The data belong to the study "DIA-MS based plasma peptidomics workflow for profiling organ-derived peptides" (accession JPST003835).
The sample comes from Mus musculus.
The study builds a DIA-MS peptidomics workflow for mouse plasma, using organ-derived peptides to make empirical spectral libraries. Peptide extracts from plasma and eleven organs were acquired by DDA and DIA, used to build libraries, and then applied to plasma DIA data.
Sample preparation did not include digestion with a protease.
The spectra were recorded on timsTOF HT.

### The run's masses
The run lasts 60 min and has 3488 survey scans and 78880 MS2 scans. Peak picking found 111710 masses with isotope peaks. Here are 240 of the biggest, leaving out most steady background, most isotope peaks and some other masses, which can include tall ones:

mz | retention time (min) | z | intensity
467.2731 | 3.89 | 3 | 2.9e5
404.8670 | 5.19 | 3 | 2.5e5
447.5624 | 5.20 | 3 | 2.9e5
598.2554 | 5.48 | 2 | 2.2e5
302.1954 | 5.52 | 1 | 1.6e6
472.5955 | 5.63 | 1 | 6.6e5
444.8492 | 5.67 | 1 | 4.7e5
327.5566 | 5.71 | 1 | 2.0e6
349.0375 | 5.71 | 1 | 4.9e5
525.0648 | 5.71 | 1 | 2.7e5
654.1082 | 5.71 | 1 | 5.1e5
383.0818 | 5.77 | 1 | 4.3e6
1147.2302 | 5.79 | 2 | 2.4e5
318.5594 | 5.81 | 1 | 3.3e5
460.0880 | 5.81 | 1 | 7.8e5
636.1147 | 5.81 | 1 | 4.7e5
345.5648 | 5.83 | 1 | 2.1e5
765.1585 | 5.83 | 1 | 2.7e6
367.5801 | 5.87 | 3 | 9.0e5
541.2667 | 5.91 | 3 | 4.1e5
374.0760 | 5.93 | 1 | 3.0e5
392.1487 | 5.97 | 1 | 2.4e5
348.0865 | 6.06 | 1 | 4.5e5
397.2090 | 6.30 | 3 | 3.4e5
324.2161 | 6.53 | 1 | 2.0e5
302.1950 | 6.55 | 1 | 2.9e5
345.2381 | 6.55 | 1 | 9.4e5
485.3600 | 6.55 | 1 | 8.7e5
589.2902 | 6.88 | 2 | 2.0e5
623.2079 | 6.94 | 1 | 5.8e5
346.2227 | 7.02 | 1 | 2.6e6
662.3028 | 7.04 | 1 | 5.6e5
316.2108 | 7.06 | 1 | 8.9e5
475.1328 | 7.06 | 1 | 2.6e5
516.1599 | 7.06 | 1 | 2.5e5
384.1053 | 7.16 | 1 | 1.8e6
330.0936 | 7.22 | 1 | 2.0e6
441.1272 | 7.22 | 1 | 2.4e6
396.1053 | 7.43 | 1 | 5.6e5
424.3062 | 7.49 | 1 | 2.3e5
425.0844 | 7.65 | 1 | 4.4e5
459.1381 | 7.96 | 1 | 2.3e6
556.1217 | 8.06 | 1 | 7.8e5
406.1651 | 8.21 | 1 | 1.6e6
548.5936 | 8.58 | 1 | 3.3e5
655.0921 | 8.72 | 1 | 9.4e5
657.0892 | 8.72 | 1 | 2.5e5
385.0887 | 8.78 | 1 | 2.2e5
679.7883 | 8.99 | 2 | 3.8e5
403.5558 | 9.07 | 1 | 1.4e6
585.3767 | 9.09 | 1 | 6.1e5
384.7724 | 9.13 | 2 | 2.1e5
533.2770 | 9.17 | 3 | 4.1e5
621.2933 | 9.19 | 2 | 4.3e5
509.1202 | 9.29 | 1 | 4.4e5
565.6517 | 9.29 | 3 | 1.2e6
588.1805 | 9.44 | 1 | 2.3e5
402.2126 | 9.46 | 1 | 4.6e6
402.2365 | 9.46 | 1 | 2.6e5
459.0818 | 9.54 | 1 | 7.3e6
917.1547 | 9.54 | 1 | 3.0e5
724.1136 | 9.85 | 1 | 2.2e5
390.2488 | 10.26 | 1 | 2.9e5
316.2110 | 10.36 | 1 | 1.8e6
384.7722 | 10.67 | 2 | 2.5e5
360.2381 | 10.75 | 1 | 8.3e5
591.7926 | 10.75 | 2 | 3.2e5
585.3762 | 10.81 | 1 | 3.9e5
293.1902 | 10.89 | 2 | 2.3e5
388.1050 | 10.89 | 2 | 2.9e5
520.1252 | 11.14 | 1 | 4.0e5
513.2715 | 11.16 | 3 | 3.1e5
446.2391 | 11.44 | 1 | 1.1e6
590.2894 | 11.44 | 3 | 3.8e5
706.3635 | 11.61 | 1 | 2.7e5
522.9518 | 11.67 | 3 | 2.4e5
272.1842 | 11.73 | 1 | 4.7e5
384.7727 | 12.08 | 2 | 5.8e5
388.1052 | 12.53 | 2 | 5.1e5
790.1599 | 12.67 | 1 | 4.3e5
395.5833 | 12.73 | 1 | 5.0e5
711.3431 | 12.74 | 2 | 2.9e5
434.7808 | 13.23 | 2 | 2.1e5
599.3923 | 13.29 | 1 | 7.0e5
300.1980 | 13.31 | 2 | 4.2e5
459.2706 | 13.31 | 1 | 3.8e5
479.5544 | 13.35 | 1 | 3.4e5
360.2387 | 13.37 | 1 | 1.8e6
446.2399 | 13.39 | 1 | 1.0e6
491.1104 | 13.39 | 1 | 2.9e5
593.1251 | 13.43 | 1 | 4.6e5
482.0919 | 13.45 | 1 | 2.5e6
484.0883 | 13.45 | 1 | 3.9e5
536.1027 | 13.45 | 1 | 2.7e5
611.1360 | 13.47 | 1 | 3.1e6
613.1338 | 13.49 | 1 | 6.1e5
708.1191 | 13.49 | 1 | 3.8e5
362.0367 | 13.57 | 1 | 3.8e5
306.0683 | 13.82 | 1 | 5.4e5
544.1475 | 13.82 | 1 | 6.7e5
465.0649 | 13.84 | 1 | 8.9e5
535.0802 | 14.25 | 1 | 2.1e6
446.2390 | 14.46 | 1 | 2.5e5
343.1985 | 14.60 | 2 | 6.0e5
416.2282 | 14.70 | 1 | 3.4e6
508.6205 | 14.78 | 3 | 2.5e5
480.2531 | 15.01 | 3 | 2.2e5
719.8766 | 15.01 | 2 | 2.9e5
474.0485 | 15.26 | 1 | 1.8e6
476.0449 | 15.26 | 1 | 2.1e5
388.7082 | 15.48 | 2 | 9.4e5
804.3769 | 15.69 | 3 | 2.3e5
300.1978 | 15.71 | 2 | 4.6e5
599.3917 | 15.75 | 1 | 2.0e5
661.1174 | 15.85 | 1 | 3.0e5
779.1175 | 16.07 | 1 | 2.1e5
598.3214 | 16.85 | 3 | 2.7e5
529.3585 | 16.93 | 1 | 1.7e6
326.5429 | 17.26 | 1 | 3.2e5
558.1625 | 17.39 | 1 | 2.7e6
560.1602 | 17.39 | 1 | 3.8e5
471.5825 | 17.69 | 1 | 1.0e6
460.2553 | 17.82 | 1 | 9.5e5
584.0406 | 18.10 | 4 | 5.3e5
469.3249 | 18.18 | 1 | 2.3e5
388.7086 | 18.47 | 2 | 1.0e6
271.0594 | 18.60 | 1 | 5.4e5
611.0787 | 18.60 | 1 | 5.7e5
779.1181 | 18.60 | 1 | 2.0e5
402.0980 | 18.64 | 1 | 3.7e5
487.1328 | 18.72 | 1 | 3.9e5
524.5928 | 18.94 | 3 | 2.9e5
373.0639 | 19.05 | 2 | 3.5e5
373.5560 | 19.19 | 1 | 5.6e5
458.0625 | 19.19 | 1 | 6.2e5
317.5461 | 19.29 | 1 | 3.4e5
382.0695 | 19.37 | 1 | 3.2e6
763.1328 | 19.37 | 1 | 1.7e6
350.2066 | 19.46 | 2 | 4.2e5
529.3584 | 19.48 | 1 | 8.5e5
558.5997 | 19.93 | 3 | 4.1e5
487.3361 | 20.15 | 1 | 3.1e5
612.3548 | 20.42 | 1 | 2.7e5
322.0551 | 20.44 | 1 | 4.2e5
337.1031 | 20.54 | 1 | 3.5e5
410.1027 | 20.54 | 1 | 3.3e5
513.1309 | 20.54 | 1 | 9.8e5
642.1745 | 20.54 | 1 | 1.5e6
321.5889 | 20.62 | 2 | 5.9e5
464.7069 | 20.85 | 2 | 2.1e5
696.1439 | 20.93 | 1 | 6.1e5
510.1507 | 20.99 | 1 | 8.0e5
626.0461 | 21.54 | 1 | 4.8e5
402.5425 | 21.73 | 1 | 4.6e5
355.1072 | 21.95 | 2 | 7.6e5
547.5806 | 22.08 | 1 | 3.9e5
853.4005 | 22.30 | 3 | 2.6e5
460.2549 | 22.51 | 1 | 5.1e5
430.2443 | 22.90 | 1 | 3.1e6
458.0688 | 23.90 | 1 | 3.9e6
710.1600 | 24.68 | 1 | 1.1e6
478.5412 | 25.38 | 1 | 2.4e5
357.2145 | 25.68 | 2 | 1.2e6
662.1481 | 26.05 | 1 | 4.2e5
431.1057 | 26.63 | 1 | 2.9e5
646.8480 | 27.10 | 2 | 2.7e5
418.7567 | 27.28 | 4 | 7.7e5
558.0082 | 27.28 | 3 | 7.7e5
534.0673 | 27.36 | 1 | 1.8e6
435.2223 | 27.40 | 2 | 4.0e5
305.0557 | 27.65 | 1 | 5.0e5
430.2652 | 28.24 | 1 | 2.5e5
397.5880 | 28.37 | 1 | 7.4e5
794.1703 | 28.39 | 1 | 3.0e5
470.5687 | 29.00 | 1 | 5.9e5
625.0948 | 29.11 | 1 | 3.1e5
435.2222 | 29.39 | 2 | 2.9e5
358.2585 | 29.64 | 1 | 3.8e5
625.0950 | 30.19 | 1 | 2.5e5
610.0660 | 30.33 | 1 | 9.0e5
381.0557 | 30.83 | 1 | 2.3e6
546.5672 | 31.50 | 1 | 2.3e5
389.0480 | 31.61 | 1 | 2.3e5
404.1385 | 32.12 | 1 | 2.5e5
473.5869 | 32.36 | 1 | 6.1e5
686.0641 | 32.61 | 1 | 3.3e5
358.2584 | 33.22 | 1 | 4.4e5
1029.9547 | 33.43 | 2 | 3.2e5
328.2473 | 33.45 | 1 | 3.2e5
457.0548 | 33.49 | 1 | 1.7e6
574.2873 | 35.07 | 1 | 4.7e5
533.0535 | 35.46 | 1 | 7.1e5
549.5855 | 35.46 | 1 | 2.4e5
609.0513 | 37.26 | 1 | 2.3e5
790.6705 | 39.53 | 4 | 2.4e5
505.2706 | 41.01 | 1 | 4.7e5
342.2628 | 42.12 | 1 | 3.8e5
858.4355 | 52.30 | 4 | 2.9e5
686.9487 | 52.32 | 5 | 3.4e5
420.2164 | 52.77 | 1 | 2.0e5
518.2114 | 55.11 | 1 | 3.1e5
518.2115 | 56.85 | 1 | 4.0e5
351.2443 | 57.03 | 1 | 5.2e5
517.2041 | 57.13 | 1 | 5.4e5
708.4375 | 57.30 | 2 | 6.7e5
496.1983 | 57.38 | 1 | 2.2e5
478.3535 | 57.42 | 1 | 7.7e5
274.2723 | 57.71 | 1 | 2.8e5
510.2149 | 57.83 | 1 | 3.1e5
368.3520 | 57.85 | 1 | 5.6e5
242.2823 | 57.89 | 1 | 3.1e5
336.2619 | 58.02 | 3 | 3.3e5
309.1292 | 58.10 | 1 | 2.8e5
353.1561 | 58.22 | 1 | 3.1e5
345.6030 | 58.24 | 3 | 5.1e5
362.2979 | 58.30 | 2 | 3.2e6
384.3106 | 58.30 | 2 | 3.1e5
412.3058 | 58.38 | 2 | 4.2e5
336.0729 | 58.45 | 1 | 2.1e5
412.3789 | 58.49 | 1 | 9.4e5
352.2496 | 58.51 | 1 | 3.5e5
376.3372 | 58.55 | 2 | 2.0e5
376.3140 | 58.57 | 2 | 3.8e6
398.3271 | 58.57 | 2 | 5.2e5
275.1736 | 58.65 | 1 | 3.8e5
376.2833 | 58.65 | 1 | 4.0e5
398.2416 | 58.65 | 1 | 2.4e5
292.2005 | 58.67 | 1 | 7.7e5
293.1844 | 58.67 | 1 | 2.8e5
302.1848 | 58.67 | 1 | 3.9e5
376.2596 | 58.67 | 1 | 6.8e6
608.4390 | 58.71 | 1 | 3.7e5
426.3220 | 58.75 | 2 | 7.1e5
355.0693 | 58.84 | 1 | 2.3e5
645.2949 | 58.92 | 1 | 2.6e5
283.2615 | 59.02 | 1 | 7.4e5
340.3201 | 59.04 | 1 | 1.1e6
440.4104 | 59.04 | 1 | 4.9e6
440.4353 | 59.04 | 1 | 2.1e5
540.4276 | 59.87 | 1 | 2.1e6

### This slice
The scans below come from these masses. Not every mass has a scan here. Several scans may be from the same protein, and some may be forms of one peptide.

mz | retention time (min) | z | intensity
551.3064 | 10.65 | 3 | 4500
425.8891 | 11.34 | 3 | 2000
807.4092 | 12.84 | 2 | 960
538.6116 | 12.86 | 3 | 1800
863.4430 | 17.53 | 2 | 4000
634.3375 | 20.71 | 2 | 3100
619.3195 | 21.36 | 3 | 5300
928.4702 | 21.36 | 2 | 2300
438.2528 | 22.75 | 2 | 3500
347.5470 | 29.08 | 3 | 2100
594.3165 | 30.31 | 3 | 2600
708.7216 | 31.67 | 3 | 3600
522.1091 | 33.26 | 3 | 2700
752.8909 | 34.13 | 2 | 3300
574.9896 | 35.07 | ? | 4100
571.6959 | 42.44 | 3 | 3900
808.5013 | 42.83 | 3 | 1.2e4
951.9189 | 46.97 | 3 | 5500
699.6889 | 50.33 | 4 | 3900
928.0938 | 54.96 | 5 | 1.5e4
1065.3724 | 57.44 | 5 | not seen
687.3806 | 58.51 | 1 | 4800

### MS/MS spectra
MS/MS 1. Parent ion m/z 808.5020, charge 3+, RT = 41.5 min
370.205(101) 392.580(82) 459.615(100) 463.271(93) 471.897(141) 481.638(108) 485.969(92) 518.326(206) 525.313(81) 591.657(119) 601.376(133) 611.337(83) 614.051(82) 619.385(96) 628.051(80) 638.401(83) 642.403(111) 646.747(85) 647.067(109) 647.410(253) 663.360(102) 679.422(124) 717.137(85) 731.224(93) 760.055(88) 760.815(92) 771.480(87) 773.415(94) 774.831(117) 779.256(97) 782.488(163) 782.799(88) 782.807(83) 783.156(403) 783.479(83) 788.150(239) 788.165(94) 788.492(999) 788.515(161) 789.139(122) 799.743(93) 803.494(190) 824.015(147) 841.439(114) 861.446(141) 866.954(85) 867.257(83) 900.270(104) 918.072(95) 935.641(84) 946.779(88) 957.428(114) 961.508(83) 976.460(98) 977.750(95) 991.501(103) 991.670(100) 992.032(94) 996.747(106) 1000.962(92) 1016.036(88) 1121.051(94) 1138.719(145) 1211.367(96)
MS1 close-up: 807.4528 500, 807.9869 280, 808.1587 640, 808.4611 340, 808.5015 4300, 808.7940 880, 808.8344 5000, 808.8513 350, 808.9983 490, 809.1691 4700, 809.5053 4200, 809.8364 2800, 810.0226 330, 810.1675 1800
Ranked matches: none found

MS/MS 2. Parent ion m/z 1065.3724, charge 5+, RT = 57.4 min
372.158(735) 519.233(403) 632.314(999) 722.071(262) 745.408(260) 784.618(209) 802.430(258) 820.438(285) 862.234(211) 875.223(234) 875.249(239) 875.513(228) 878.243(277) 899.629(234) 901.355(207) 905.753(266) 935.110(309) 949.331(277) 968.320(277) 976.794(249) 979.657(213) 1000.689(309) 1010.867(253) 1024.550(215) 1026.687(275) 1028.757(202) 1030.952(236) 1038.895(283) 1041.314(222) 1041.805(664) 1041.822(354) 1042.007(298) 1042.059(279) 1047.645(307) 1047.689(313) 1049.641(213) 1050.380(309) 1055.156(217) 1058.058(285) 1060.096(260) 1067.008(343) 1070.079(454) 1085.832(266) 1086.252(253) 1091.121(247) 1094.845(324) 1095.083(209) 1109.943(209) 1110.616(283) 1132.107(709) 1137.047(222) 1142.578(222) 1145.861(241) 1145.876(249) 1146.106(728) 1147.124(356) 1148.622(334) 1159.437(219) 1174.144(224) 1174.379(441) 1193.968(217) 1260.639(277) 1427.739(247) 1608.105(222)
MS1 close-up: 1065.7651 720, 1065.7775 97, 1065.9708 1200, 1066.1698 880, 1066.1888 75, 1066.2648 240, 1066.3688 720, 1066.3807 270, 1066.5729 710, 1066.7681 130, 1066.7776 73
Ranked matches: unknown

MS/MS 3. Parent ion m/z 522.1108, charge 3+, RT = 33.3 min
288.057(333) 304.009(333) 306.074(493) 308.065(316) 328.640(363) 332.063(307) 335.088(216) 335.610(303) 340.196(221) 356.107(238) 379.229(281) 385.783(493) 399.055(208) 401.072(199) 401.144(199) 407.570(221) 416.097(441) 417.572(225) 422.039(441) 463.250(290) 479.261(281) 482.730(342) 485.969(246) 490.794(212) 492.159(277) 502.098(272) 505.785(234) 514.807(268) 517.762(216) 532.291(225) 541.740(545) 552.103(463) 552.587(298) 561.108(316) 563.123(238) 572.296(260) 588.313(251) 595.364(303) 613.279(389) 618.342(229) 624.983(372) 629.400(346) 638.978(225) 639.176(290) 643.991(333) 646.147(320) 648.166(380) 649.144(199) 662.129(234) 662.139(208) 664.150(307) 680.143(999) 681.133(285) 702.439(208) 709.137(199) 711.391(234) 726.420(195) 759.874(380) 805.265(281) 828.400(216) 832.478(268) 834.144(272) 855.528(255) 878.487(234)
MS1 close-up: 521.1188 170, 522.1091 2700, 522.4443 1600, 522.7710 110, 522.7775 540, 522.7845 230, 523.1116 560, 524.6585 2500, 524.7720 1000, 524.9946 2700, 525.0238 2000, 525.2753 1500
Ranked matches: unknown

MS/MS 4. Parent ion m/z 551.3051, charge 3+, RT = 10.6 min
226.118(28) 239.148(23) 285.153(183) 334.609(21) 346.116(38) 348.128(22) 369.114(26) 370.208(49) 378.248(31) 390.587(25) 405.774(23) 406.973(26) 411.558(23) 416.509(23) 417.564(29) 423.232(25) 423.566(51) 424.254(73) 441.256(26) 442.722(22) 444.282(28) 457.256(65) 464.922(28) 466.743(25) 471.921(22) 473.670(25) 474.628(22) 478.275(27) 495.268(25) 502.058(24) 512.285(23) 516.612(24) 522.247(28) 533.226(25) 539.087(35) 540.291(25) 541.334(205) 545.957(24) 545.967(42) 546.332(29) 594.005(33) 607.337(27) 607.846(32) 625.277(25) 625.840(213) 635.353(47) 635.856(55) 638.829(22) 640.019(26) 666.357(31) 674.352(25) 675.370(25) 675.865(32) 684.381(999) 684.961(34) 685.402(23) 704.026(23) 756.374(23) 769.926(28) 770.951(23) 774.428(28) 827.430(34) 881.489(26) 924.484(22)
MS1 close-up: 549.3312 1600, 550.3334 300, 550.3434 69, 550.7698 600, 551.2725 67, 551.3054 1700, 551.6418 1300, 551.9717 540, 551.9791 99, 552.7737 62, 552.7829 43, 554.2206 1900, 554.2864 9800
Ranked matches:
* NGLPGSKAEEKPPTKV (highly likely)
Source protein: Sodium channel regulatory subunit beta-4 (Scn4b, Q7M729)
Matched peaks: 285.153 [b3], 370.208 [PGSK internal], 424.254 [KPPT internal], 444.282 [y4], 541.334 [y5], 607.337 [y11++], 635.856 [y12++], 675.370 [y13-H2O++], 675.865 [y13-NH3++], 684.381 [y13++]

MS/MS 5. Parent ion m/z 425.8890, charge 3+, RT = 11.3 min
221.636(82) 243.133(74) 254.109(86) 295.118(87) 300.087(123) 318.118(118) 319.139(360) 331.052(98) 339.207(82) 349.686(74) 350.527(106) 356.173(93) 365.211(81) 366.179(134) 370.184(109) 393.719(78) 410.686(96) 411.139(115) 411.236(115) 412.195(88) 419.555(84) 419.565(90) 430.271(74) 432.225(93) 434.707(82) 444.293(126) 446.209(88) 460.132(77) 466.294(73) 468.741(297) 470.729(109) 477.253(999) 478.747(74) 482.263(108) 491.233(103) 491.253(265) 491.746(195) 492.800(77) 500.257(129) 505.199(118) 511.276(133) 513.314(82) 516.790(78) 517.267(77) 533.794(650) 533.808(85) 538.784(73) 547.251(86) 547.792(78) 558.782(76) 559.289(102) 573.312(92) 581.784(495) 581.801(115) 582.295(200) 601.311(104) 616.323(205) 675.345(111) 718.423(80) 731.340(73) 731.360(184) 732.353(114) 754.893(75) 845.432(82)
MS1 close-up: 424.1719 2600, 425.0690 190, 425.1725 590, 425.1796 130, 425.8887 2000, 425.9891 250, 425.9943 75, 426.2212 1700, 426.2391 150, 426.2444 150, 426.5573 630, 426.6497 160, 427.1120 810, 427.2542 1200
Ranked matches:
* IERAMKDIHY (almost certain)
Source protein: Ribosome maturation protein SBDS (Sbds, P70122)
Matched peaks: 243.133 [b2], 319.139 [y2], 365.211 [b6++], 432.225 [y3], 517.267 [y8++], 538.784 [b9-H2O++], 547.251 [y4], 547.792 [b9++], 581.784 [y9++], 601.311 [b5], 675.345 [y5]

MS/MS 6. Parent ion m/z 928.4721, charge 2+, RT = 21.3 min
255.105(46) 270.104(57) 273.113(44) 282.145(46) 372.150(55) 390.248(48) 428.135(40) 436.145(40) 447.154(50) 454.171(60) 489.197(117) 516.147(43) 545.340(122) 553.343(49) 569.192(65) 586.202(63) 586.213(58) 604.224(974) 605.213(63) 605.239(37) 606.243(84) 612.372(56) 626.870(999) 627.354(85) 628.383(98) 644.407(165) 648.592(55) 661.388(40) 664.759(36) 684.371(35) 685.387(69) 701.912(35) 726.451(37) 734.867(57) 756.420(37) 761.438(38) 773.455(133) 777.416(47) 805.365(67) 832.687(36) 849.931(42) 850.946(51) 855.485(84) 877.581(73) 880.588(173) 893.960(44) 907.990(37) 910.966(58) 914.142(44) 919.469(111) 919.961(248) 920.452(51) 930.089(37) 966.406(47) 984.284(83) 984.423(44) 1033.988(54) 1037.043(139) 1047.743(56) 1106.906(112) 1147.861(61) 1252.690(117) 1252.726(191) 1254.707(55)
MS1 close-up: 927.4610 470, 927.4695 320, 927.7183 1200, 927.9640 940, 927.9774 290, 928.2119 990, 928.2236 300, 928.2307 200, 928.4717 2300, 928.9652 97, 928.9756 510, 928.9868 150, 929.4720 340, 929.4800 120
Ranked matches:
* ASNSEDPPSVVEVRKLE (highly likely)
Source protein: Dipeptidyl peptidase 2 (Dpp7, Q9ET22)
Matched peaks: 255.105 [b3-H2O], 282.145 [PPS internal], 489.197 [b5], 545.340 [y4], 586.213 [b6-H2O], 604.224 [b6], 626.870 [y11++], 644.407 [y5], 684.371 [y12++], 756.420 [y6-NH3], 773.455 [y6], 855.485 [y7-NH3], 919.469 [prec-H2O++], 919.961 [prec-NH3++], 966.406 [b10-H2O], 984.423 [b10], 1252.726 [y11]

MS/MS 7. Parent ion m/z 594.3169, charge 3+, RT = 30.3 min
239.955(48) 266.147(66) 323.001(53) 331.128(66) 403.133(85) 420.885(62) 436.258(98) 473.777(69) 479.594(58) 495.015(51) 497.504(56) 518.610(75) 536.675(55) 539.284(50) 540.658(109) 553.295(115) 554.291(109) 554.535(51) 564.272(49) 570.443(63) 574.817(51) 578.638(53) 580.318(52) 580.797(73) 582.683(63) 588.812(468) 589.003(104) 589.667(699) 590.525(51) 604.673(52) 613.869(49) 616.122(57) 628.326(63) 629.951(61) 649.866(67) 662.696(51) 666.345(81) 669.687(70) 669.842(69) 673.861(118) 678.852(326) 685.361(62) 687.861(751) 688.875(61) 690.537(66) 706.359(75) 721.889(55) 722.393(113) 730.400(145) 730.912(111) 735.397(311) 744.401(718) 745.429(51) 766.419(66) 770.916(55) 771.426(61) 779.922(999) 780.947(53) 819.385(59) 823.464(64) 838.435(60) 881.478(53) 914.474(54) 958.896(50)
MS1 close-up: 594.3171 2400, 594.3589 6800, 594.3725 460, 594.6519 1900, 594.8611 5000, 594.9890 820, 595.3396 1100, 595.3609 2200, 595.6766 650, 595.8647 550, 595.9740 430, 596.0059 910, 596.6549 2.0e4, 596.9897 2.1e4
Ranked matches:
* ALRQDLGVHDAPTIAFG (highly likely)
Source protein: Dipeptidyl peptidase 2 (Dpp7, Q9ET22)
Matched peaks: 553.295 [b10++], 588.812 [b11++], 628.326 [b12-H2O++], 678.852 [b13-H2O++], 687.861 [b13++], 735.397 [b14-H2O++], 744.401 [b14++], 770.916 [b15-H2O++], 779.922 [b15++]

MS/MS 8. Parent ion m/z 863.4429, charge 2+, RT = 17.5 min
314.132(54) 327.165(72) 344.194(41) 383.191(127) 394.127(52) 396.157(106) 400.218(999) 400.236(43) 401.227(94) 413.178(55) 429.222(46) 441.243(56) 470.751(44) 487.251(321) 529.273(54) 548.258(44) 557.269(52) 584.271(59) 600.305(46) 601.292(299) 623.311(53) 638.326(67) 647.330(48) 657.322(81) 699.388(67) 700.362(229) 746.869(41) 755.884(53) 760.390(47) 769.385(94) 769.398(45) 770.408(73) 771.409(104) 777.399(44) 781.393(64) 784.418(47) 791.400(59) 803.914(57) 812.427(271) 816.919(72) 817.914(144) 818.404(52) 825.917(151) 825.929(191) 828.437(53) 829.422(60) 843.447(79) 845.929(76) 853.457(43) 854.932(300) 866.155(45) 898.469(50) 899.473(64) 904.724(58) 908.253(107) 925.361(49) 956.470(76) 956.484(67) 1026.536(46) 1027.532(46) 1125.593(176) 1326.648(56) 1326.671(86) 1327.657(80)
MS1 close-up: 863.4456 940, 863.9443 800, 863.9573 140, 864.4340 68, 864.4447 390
Ranked matches:
* SQKPSEIQQVNSPNLG (almost certain)
Source protein: Palladin (Palld, Q9ET54)
Matched peaks: 327.165 [b3-NH3], 344.194 [b3], 383.191 [y4-NH3], 400.218 [y4], 413.178 [NSPN internal], 441.243 [b4], 487.251 [y5], 584.271 [y6-NH3], 601.292 [y6], 657.322 [b6], 700.362 [y7], 760.390 [b14-H2O++], 769.385 [b14++], 770.408 [b7], 816.919 [b15-H2O++], 825.929 [b15++], 828.437 [y8], 854.932 [prec-NH3++], 898.469 [b8], 956.484 [y9], 1026.536 [b9], 1027.532 [b9 13C], 1125.593 [b10], 1326.671 [b12]

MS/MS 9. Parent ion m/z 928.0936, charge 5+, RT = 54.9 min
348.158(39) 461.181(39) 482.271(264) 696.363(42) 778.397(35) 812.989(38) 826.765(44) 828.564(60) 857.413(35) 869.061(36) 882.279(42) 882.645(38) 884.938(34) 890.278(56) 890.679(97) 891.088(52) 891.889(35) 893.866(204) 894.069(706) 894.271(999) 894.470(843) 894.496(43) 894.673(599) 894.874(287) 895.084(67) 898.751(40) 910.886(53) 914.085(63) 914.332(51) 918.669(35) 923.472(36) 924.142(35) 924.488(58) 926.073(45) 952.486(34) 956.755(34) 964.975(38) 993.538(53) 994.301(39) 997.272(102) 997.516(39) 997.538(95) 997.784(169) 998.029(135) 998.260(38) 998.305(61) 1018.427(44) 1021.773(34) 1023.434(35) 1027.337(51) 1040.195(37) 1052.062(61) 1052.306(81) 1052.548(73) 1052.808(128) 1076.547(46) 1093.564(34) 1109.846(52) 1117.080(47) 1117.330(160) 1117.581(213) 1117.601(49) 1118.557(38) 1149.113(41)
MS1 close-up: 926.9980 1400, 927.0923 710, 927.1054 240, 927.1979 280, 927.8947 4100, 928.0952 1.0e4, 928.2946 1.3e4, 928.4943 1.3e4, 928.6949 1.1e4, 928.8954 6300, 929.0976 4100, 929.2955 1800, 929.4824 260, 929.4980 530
Ranked matches: none found

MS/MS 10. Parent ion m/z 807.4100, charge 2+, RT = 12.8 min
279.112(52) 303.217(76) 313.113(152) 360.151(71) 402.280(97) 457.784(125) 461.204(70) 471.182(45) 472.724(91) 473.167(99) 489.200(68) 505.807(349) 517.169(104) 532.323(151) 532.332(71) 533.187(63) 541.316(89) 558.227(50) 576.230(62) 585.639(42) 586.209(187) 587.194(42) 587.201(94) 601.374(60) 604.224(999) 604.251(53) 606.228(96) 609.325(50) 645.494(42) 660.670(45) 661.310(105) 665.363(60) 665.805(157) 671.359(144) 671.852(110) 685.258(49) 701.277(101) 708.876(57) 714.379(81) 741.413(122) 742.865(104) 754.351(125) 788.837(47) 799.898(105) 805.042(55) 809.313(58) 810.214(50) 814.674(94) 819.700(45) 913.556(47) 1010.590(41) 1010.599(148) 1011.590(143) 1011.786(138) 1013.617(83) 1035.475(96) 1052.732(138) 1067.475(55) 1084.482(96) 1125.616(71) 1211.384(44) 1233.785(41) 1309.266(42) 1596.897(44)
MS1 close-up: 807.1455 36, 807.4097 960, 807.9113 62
Compared with scan 6, this peptide measures about 242.12 Da lighter. The peaks in common include that scan's b5 and b6. Moved by the same mass, divided by the ion's charge: that scan's y4 to 303.217 (y2 here), y5 to 402.280 (y3 here), y11 to 1010.599 (y9 here), y11++ to 505.807 (y9++ here).
Ranked matches:
* ASNSEDPPSVVEVRK (almost certain)
Source protein: Dipeptidyl peptidase 2 (Dpp7, Q9ET22)
Matched peaks: 303.217 [y2], 360.151 [b4], 402.280 [y3], 461.204 [a5], 471.182 [b5-H2O], 489.200 [b5], 505.807 [y9++], 576.230 [a6], 586.209 [b6-H2O], 587.194 [b6-NH3], 604.224 [b6], 609.325 [PPSVVE internal], 671.359 [y12++], 701.277 [b7], 913.556 [y8], 1010.599 [y9], 1125.616 [y10]

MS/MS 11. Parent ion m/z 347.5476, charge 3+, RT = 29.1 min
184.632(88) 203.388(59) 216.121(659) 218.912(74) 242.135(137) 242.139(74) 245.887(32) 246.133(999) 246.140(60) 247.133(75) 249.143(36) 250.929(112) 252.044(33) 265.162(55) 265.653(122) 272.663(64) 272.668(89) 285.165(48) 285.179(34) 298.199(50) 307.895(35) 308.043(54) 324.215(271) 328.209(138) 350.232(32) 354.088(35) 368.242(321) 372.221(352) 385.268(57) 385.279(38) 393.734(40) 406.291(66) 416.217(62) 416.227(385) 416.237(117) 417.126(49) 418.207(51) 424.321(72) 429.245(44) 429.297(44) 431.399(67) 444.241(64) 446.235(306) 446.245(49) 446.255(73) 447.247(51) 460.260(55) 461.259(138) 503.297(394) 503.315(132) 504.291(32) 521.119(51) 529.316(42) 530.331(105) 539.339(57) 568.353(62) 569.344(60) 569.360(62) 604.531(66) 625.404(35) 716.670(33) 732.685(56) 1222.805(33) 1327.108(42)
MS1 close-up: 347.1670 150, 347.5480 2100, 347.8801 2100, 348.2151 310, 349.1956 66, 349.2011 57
Ranked matches: unidentified

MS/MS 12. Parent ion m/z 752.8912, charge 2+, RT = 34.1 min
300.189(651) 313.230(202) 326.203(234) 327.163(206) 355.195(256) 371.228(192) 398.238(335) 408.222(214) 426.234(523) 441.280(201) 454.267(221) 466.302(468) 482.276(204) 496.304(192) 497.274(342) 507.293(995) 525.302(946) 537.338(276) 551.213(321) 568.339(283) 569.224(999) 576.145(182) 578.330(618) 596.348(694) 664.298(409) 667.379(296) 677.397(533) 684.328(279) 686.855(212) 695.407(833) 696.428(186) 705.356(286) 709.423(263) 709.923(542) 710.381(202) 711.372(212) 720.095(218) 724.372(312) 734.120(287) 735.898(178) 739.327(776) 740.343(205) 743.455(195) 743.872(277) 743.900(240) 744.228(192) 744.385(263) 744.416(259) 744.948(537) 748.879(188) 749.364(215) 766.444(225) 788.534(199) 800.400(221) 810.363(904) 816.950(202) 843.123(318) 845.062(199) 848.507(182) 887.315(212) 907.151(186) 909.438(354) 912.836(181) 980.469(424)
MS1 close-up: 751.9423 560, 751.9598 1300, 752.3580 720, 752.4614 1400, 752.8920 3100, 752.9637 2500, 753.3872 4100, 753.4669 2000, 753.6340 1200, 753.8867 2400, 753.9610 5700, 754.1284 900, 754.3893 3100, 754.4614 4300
Ranked matches:
* ASAPVVAVAGLGDSYQ (highly likely)
Source protein: Dipeptidyl peptidase 2 (Dpp7, Q9ET22)
Matched peaks: 327.163 [b4], 355.195 [SAPV internal], 398.238 [a5], 408.222 [b5-H2O], 426.234 [b5], 466.302 [PVVAV internal], 507.293 [b6-H2O], 525.302 [b6], 537.338 [PVVAVA internal], 551.213 [y5-H2O], 569.224 [y5], 578.330 [b7-H2O], 596.348 [b7], 664.298 [y6-H2O], 677.397 [b8-H2O], 695.407 [b8], 739.327 [y7], 743.872 [prec-H2O++], 766.444 [b9], 810.363 [y8], 909.438 [y9], 980.469 [y10]

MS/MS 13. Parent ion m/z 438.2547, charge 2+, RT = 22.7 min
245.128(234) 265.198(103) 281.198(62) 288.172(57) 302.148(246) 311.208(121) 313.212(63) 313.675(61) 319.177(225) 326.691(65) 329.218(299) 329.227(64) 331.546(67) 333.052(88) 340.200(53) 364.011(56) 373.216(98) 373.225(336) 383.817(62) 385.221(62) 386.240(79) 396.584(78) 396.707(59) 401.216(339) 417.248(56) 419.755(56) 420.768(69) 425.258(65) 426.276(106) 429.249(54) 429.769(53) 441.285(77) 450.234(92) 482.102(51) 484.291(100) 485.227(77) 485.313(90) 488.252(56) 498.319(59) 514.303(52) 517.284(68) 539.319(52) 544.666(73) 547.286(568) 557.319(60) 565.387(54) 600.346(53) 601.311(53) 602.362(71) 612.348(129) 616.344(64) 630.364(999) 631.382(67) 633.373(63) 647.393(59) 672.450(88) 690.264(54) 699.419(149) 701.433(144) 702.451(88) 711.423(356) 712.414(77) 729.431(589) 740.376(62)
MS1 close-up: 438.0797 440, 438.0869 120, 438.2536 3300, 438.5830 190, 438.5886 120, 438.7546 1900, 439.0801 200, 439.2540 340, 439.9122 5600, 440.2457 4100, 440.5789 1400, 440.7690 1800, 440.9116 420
Ranked matches:
* KSLPFGVQ (almost certain)
Source protein: Dipeptidyl peptidase 2 (Dpp7, Q9ET22)
Matched peaks: 245.128 [PF internal], 302.148 [PFG internal], 311.208 [b3-H2O], 329.218 [b3], 401.216 [PFGV internal], 426.276 [b4], 429.249 [prec-H2O++], 450.234 [y4], 547.286 [y5], 612.348 [b6-H2O], 630.364 [b6], 701.433 [a7], 711.423 [b7-H2O], 712.414 [b7-NH3], 729.431 [b7]

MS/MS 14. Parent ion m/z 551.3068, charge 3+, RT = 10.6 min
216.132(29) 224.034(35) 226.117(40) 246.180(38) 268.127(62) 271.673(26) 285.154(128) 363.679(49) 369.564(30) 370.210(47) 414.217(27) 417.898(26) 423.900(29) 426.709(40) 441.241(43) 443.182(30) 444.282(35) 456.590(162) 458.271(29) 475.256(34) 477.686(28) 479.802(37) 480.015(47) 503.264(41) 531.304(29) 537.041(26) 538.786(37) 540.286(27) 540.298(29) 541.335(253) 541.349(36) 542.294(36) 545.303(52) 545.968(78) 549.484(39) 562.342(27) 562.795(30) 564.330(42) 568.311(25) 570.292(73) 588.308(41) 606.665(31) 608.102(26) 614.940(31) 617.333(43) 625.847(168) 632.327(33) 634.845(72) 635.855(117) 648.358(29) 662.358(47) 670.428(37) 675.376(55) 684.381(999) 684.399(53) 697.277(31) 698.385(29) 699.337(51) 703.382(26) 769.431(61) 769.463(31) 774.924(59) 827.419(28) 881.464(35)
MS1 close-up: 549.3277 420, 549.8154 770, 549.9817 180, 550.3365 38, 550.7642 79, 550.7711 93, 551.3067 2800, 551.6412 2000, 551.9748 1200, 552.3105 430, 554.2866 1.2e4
The same precursor as scan 4 and at about the same time. Recurring here: scan 4's b3, y4, y5, y12++ and y13++.
Ranked matches:
* NGLPGSKAEEKPPTKV (highly likely)
Source protein: Sodium channel regulatory subunit beta-4 (Scn4b, Q7M729)
Matched peaks: 246.180 [y2], 268.127 [b3-NH3], 285.154 [b3], 370.210 [PGSK internal], 444.282 [y4], 456.590 [y13+++], 541.335 [y5], 545.303 [prec-H2O+++], 570.292 [PGSKAE internal], 635.855 [y12++], 675.376 [y13-H2O++], 684.381 [y13++], 769.431 [y15++]

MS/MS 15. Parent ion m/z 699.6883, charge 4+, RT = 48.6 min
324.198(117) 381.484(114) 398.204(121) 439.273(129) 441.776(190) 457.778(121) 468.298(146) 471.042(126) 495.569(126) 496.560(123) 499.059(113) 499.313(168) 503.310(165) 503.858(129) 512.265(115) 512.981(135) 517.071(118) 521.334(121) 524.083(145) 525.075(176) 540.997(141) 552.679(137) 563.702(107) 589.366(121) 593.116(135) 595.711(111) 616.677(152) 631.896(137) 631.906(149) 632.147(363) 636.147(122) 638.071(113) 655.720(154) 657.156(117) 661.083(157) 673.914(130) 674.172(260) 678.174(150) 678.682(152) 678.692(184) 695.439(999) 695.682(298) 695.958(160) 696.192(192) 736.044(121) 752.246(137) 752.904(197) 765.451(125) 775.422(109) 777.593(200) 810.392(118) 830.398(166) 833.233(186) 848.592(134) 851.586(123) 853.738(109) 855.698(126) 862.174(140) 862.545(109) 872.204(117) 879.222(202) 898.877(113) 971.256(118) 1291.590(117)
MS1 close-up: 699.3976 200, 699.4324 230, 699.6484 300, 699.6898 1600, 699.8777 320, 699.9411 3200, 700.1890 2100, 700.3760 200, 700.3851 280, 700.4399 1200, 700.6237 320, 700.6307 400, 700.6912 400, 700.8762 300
Ranked matches: unidentified

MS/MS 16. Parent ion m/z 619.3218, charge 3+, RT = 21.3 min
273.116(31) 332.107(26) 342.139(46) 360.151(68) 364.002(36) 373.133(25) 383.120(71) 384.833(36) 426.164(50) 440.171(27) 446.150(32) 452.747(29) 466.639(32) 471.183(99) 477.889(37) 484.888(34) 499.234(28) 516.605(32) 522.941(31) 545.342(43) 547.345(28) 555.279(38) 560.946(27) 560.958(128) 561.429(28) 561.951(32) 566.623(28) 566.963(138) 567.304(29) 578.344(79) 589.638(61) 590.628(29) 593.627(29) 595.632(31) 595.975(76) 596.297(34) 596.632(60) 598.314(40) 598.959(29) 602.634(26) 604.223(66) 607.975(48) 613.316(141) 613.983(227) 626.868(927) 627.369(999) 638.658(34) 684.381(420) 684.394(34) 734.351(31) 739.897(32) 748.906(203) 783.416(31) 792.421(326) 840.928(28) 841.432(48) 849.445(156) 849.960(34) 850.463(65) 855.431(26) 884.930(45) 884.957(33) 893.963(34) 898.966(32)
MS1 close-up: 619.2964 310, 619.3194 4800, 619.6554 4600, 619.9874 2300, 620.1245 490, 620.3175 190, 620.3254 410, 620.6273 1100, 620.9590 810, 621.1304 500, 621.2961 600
The same neutral mass as scan 6, at another charge and at about the same time. Recurring here: that scan's b6, y4, y11++ and y12++.
Ranked matches:
* ASNSEDPPSVVEVRKLE (almost certain)
Source protein: Dipeptidyl peptidase 2 (Dpp7, Q9ET22)
Matched peaks: 273.116 [b3], 332.107 [SED internal], 342.139 [b4-H2O], 360.151 [b4], 446.150 [NSED internal], 471.183 [b5-H2O], 545.342 [y4], 578.344 [y10++], 604.223 [b6], 613.316 [prec-H2O+++], 626.868 [y11++], 627.369 [y11++ 13C], 684.381 [y12++], 734.351 [b14++], 739.897 [y13-H2O++], 748.906 [y13++], 783.416 [y14-H2O++], 792.421 [y14++], 840.928 [y15-NH3++], 841.432 [y15-NH3++ 13C], 849.445 [y15++]

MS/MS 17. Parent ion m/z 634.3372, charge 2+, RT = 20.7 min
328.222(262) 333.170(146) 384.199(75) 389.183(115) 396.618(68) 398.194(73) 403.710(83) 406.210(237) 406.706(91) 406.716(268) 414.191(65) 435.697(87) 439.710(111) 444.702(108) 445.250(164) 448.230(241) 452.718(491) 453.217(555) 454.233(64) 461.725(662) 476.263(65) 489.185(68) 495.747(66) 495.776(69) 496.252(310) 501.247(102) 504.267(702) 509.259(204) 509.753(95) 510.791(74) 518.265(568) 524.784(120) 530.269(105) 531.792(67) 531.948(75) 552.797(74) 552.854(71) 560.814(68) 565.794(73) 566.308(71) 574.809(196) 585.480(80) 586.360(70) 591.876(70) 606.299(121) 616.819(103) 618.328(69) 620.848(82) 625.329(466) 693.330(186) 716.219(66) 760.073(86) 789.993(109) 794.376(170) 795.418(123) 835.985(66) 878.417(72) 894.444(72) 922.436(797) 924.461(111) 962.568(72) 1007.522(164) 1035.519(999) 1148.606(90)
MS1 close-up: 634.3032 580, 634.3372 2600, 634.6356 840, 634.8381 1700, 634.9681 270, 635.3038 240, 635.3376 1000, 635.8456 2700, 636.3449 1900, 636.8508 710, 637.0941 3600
Ranked matches:
* STQRGYTQLLT (almost certain)
Source protein: Dipeptidyl peptidase 2 (Dpp7, Q9ET22)
Matched peaks: 328.222 [y3-H2O], 389.183 [b7-NH3++], 452.718 [b8-H2O++], 453.217 [b8-NH3++], 461.725 [b8++], 476.263 [y8++], 509.259 [b9-H2O++], 509.753 [b9-NH3++], 518.265 [b9++], 530.269 [b5], 531.792 [y9-NH3++], 565.794 [b10-H2O++], 574.809 [b10++], 625.329 [prec-H2O++], 693.330 [b6], 794.376 [b7], 795.418 [y7], 894.444 [a8], 922.436 [b8], 1007.522 [a9], 1035.519 [b9], 1148.606 [b10]

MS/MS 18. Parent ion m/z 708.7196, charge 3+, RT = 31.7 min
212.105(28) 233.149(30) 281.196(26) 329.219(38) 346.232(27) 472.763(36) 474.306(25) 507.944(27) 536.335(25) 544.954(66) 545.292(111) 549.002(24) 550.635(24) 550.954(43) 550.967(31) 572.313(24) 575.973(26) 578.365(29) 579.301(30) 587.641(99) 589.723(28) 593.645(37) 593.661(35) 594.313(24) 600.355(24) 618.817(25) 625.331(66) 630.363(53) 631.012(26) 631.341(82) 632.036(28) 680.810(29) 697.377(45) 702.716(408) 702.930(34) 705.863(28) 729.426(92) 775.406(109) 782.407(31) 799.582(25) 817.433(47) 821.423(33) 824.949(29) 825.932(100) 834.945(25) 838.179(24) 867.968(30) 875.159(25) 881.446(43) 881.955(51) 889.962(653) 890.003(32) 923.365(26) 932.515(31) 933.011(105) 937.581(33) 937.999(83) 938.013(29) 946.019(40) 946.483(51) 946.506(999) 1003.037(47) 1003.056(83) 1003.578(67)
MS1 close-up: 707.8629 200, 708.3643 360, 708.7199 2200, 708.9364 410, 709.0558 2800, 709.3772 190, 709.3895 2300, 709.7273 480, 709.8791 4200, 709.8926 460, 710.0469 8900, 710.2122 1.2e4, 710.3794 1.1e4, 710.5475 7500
Compared with scan 17, the neutral mass is about 856.48 Da heavier. Moved by the same mass, divided by the ion's charge: scan 17's b8++ to 889.962 (b16++ here), b9++ to 946.506 (b17++ here), b10++ to 1003.056 (b18++ here).
Ranked matches:
* KSLPFGVQSTQRGYTQLLT (almost certain)
Source protein: Dipeptidyl peptidase 2 (Dpp7, Q9ET22)
Matched peaks: 233.149 [y2], 329.219 [b3], 346.232 [y3], 472.763 [b9++], 625.331 [y11-H2O++], 630.363 [b6], 702.716 [prec-H2O+++], 729.426 [b7], 775.406 [b14++], 817.433 [b15-NH3++], 825.932 [b15++], 881.446 [b16-NH3++], 881.955 [b16-NH3++ 13C], 889.962 [b16++], 937.999 [b17-NH3++], 946.019 [y17-H2O++], 946.506 [b17++], 1003.056 [b18++]

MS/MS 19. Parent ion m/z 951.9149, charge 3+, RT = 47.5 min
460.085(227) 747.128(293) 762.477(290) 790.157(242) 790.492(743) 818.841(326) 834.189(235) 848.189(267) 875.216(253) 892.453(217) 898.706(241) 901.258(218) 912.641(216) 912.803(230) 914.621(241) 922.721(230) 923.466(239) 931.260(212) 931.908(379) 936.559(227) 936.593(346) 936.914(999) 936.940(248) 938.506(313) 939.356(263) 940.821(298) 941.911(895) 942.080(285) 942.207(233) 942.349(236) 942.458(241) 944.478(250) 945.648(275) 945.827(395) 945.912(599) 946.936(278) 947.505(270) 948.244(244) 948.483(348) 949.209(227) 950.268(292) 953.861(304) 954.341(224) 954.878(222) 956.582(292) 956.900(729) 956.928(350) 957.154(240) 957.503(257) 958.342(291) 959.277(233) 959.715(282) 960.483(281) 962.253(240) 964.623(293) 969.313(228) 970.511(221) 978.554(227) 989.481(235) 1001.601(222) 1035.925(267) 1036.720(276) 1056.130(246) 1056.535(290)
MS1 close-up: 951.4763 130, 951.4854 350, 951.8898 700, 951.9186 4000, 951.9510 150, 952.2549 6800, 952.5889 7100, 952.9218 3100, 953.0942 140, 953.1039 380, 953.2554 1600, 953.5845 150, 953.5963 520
Ranked matches: unknown

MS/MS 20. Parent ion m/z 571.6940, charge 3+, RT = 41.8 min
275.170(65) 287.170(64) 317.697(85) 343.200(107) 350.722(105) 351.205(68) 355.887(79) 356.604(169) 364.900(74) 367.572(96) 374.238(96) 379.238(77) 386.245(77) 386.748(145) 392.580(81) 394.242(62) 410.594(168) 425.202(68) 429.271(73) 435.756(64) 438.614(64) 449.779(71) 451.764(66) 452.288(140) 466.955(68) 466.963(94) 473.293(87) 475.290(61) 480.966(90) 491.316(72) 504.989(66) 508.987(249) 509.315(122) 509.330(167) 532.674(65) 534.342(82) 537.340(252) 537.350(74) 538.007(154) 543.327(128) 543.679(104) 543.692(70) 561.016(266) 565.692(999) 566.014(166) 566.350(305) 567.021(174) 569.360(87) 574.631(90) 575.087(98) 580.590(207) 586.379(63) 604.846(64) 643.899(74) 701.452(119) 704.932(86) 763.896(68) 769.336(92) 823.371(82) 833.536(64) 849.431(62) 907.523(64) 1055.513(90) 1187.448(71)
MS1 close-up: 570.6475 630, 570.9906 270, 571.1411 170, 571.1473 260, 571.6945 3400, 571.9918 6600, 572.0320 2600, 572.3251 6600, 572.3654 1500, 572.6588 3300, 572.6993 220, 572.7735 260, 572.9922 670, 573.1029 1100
Ranked matches: unassigned

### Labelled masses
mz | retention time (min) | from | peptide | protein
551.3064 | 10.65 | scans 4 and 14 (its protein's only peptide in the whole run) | NGLPGSKAEEKPPTKV | Scn4b (rests on one peptide)
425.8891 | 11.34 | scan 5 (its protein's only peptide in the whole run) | IERAMKDIHY | Sbds (rests on one peptide)
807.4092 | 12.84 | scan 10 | ASNSEDPPSVVEVRK | Dpp7
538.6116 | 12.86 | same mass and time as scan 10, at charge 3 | ASNSEDPPSVVEVRK | Dpp7
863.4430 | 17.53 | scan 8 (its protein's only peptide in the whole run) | SQKPSEIQQVNSPNLG | Palld (rests on one peptide)
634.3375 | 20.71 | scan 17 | STQRGYTQLLT | Dpp7
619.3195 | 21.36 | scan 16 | ASNSEDPPSVVEVRKLE | Dpp7
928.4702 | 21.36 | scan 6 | ASNSEDPPSVVEVRKLE | Dpp7
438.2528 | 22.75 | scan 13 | KSLPFGVQ | Dpp7
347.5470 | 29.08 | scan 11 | unlabelled | -
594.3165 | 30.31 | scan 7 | ALRQDLGVHDAPTIAFG | Dpp7
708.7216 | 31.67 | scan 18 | KSLPFGVQSTQRGYTQLLT | Dpp7
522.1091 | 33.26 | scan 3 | unlabelled | -
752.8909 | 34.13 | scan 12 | ASAPVVAVAGLGDSYQ | Dpp7
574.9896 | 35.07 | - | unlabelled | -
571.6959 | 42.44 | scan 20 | unlabelled | -
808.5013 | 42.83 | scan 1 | unlabelled | -
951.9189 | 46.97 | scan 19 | unlabelled | -
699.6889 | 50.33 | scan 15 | unlabelled | -
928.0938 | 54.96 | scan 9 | unlabelled | -
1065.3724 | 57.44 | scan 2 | unlabelled | -
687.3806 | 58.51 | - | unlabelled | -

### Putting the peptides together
- Scans 6, 7, 10, 12, 13, 16, 17 and 18: 7 peptides of Dipeptidyl peptidase 2 (Dpp7, Q9ET22). These scans cover residues 122-140, 154-170, 195-210 and 459-475 of its 506 residues.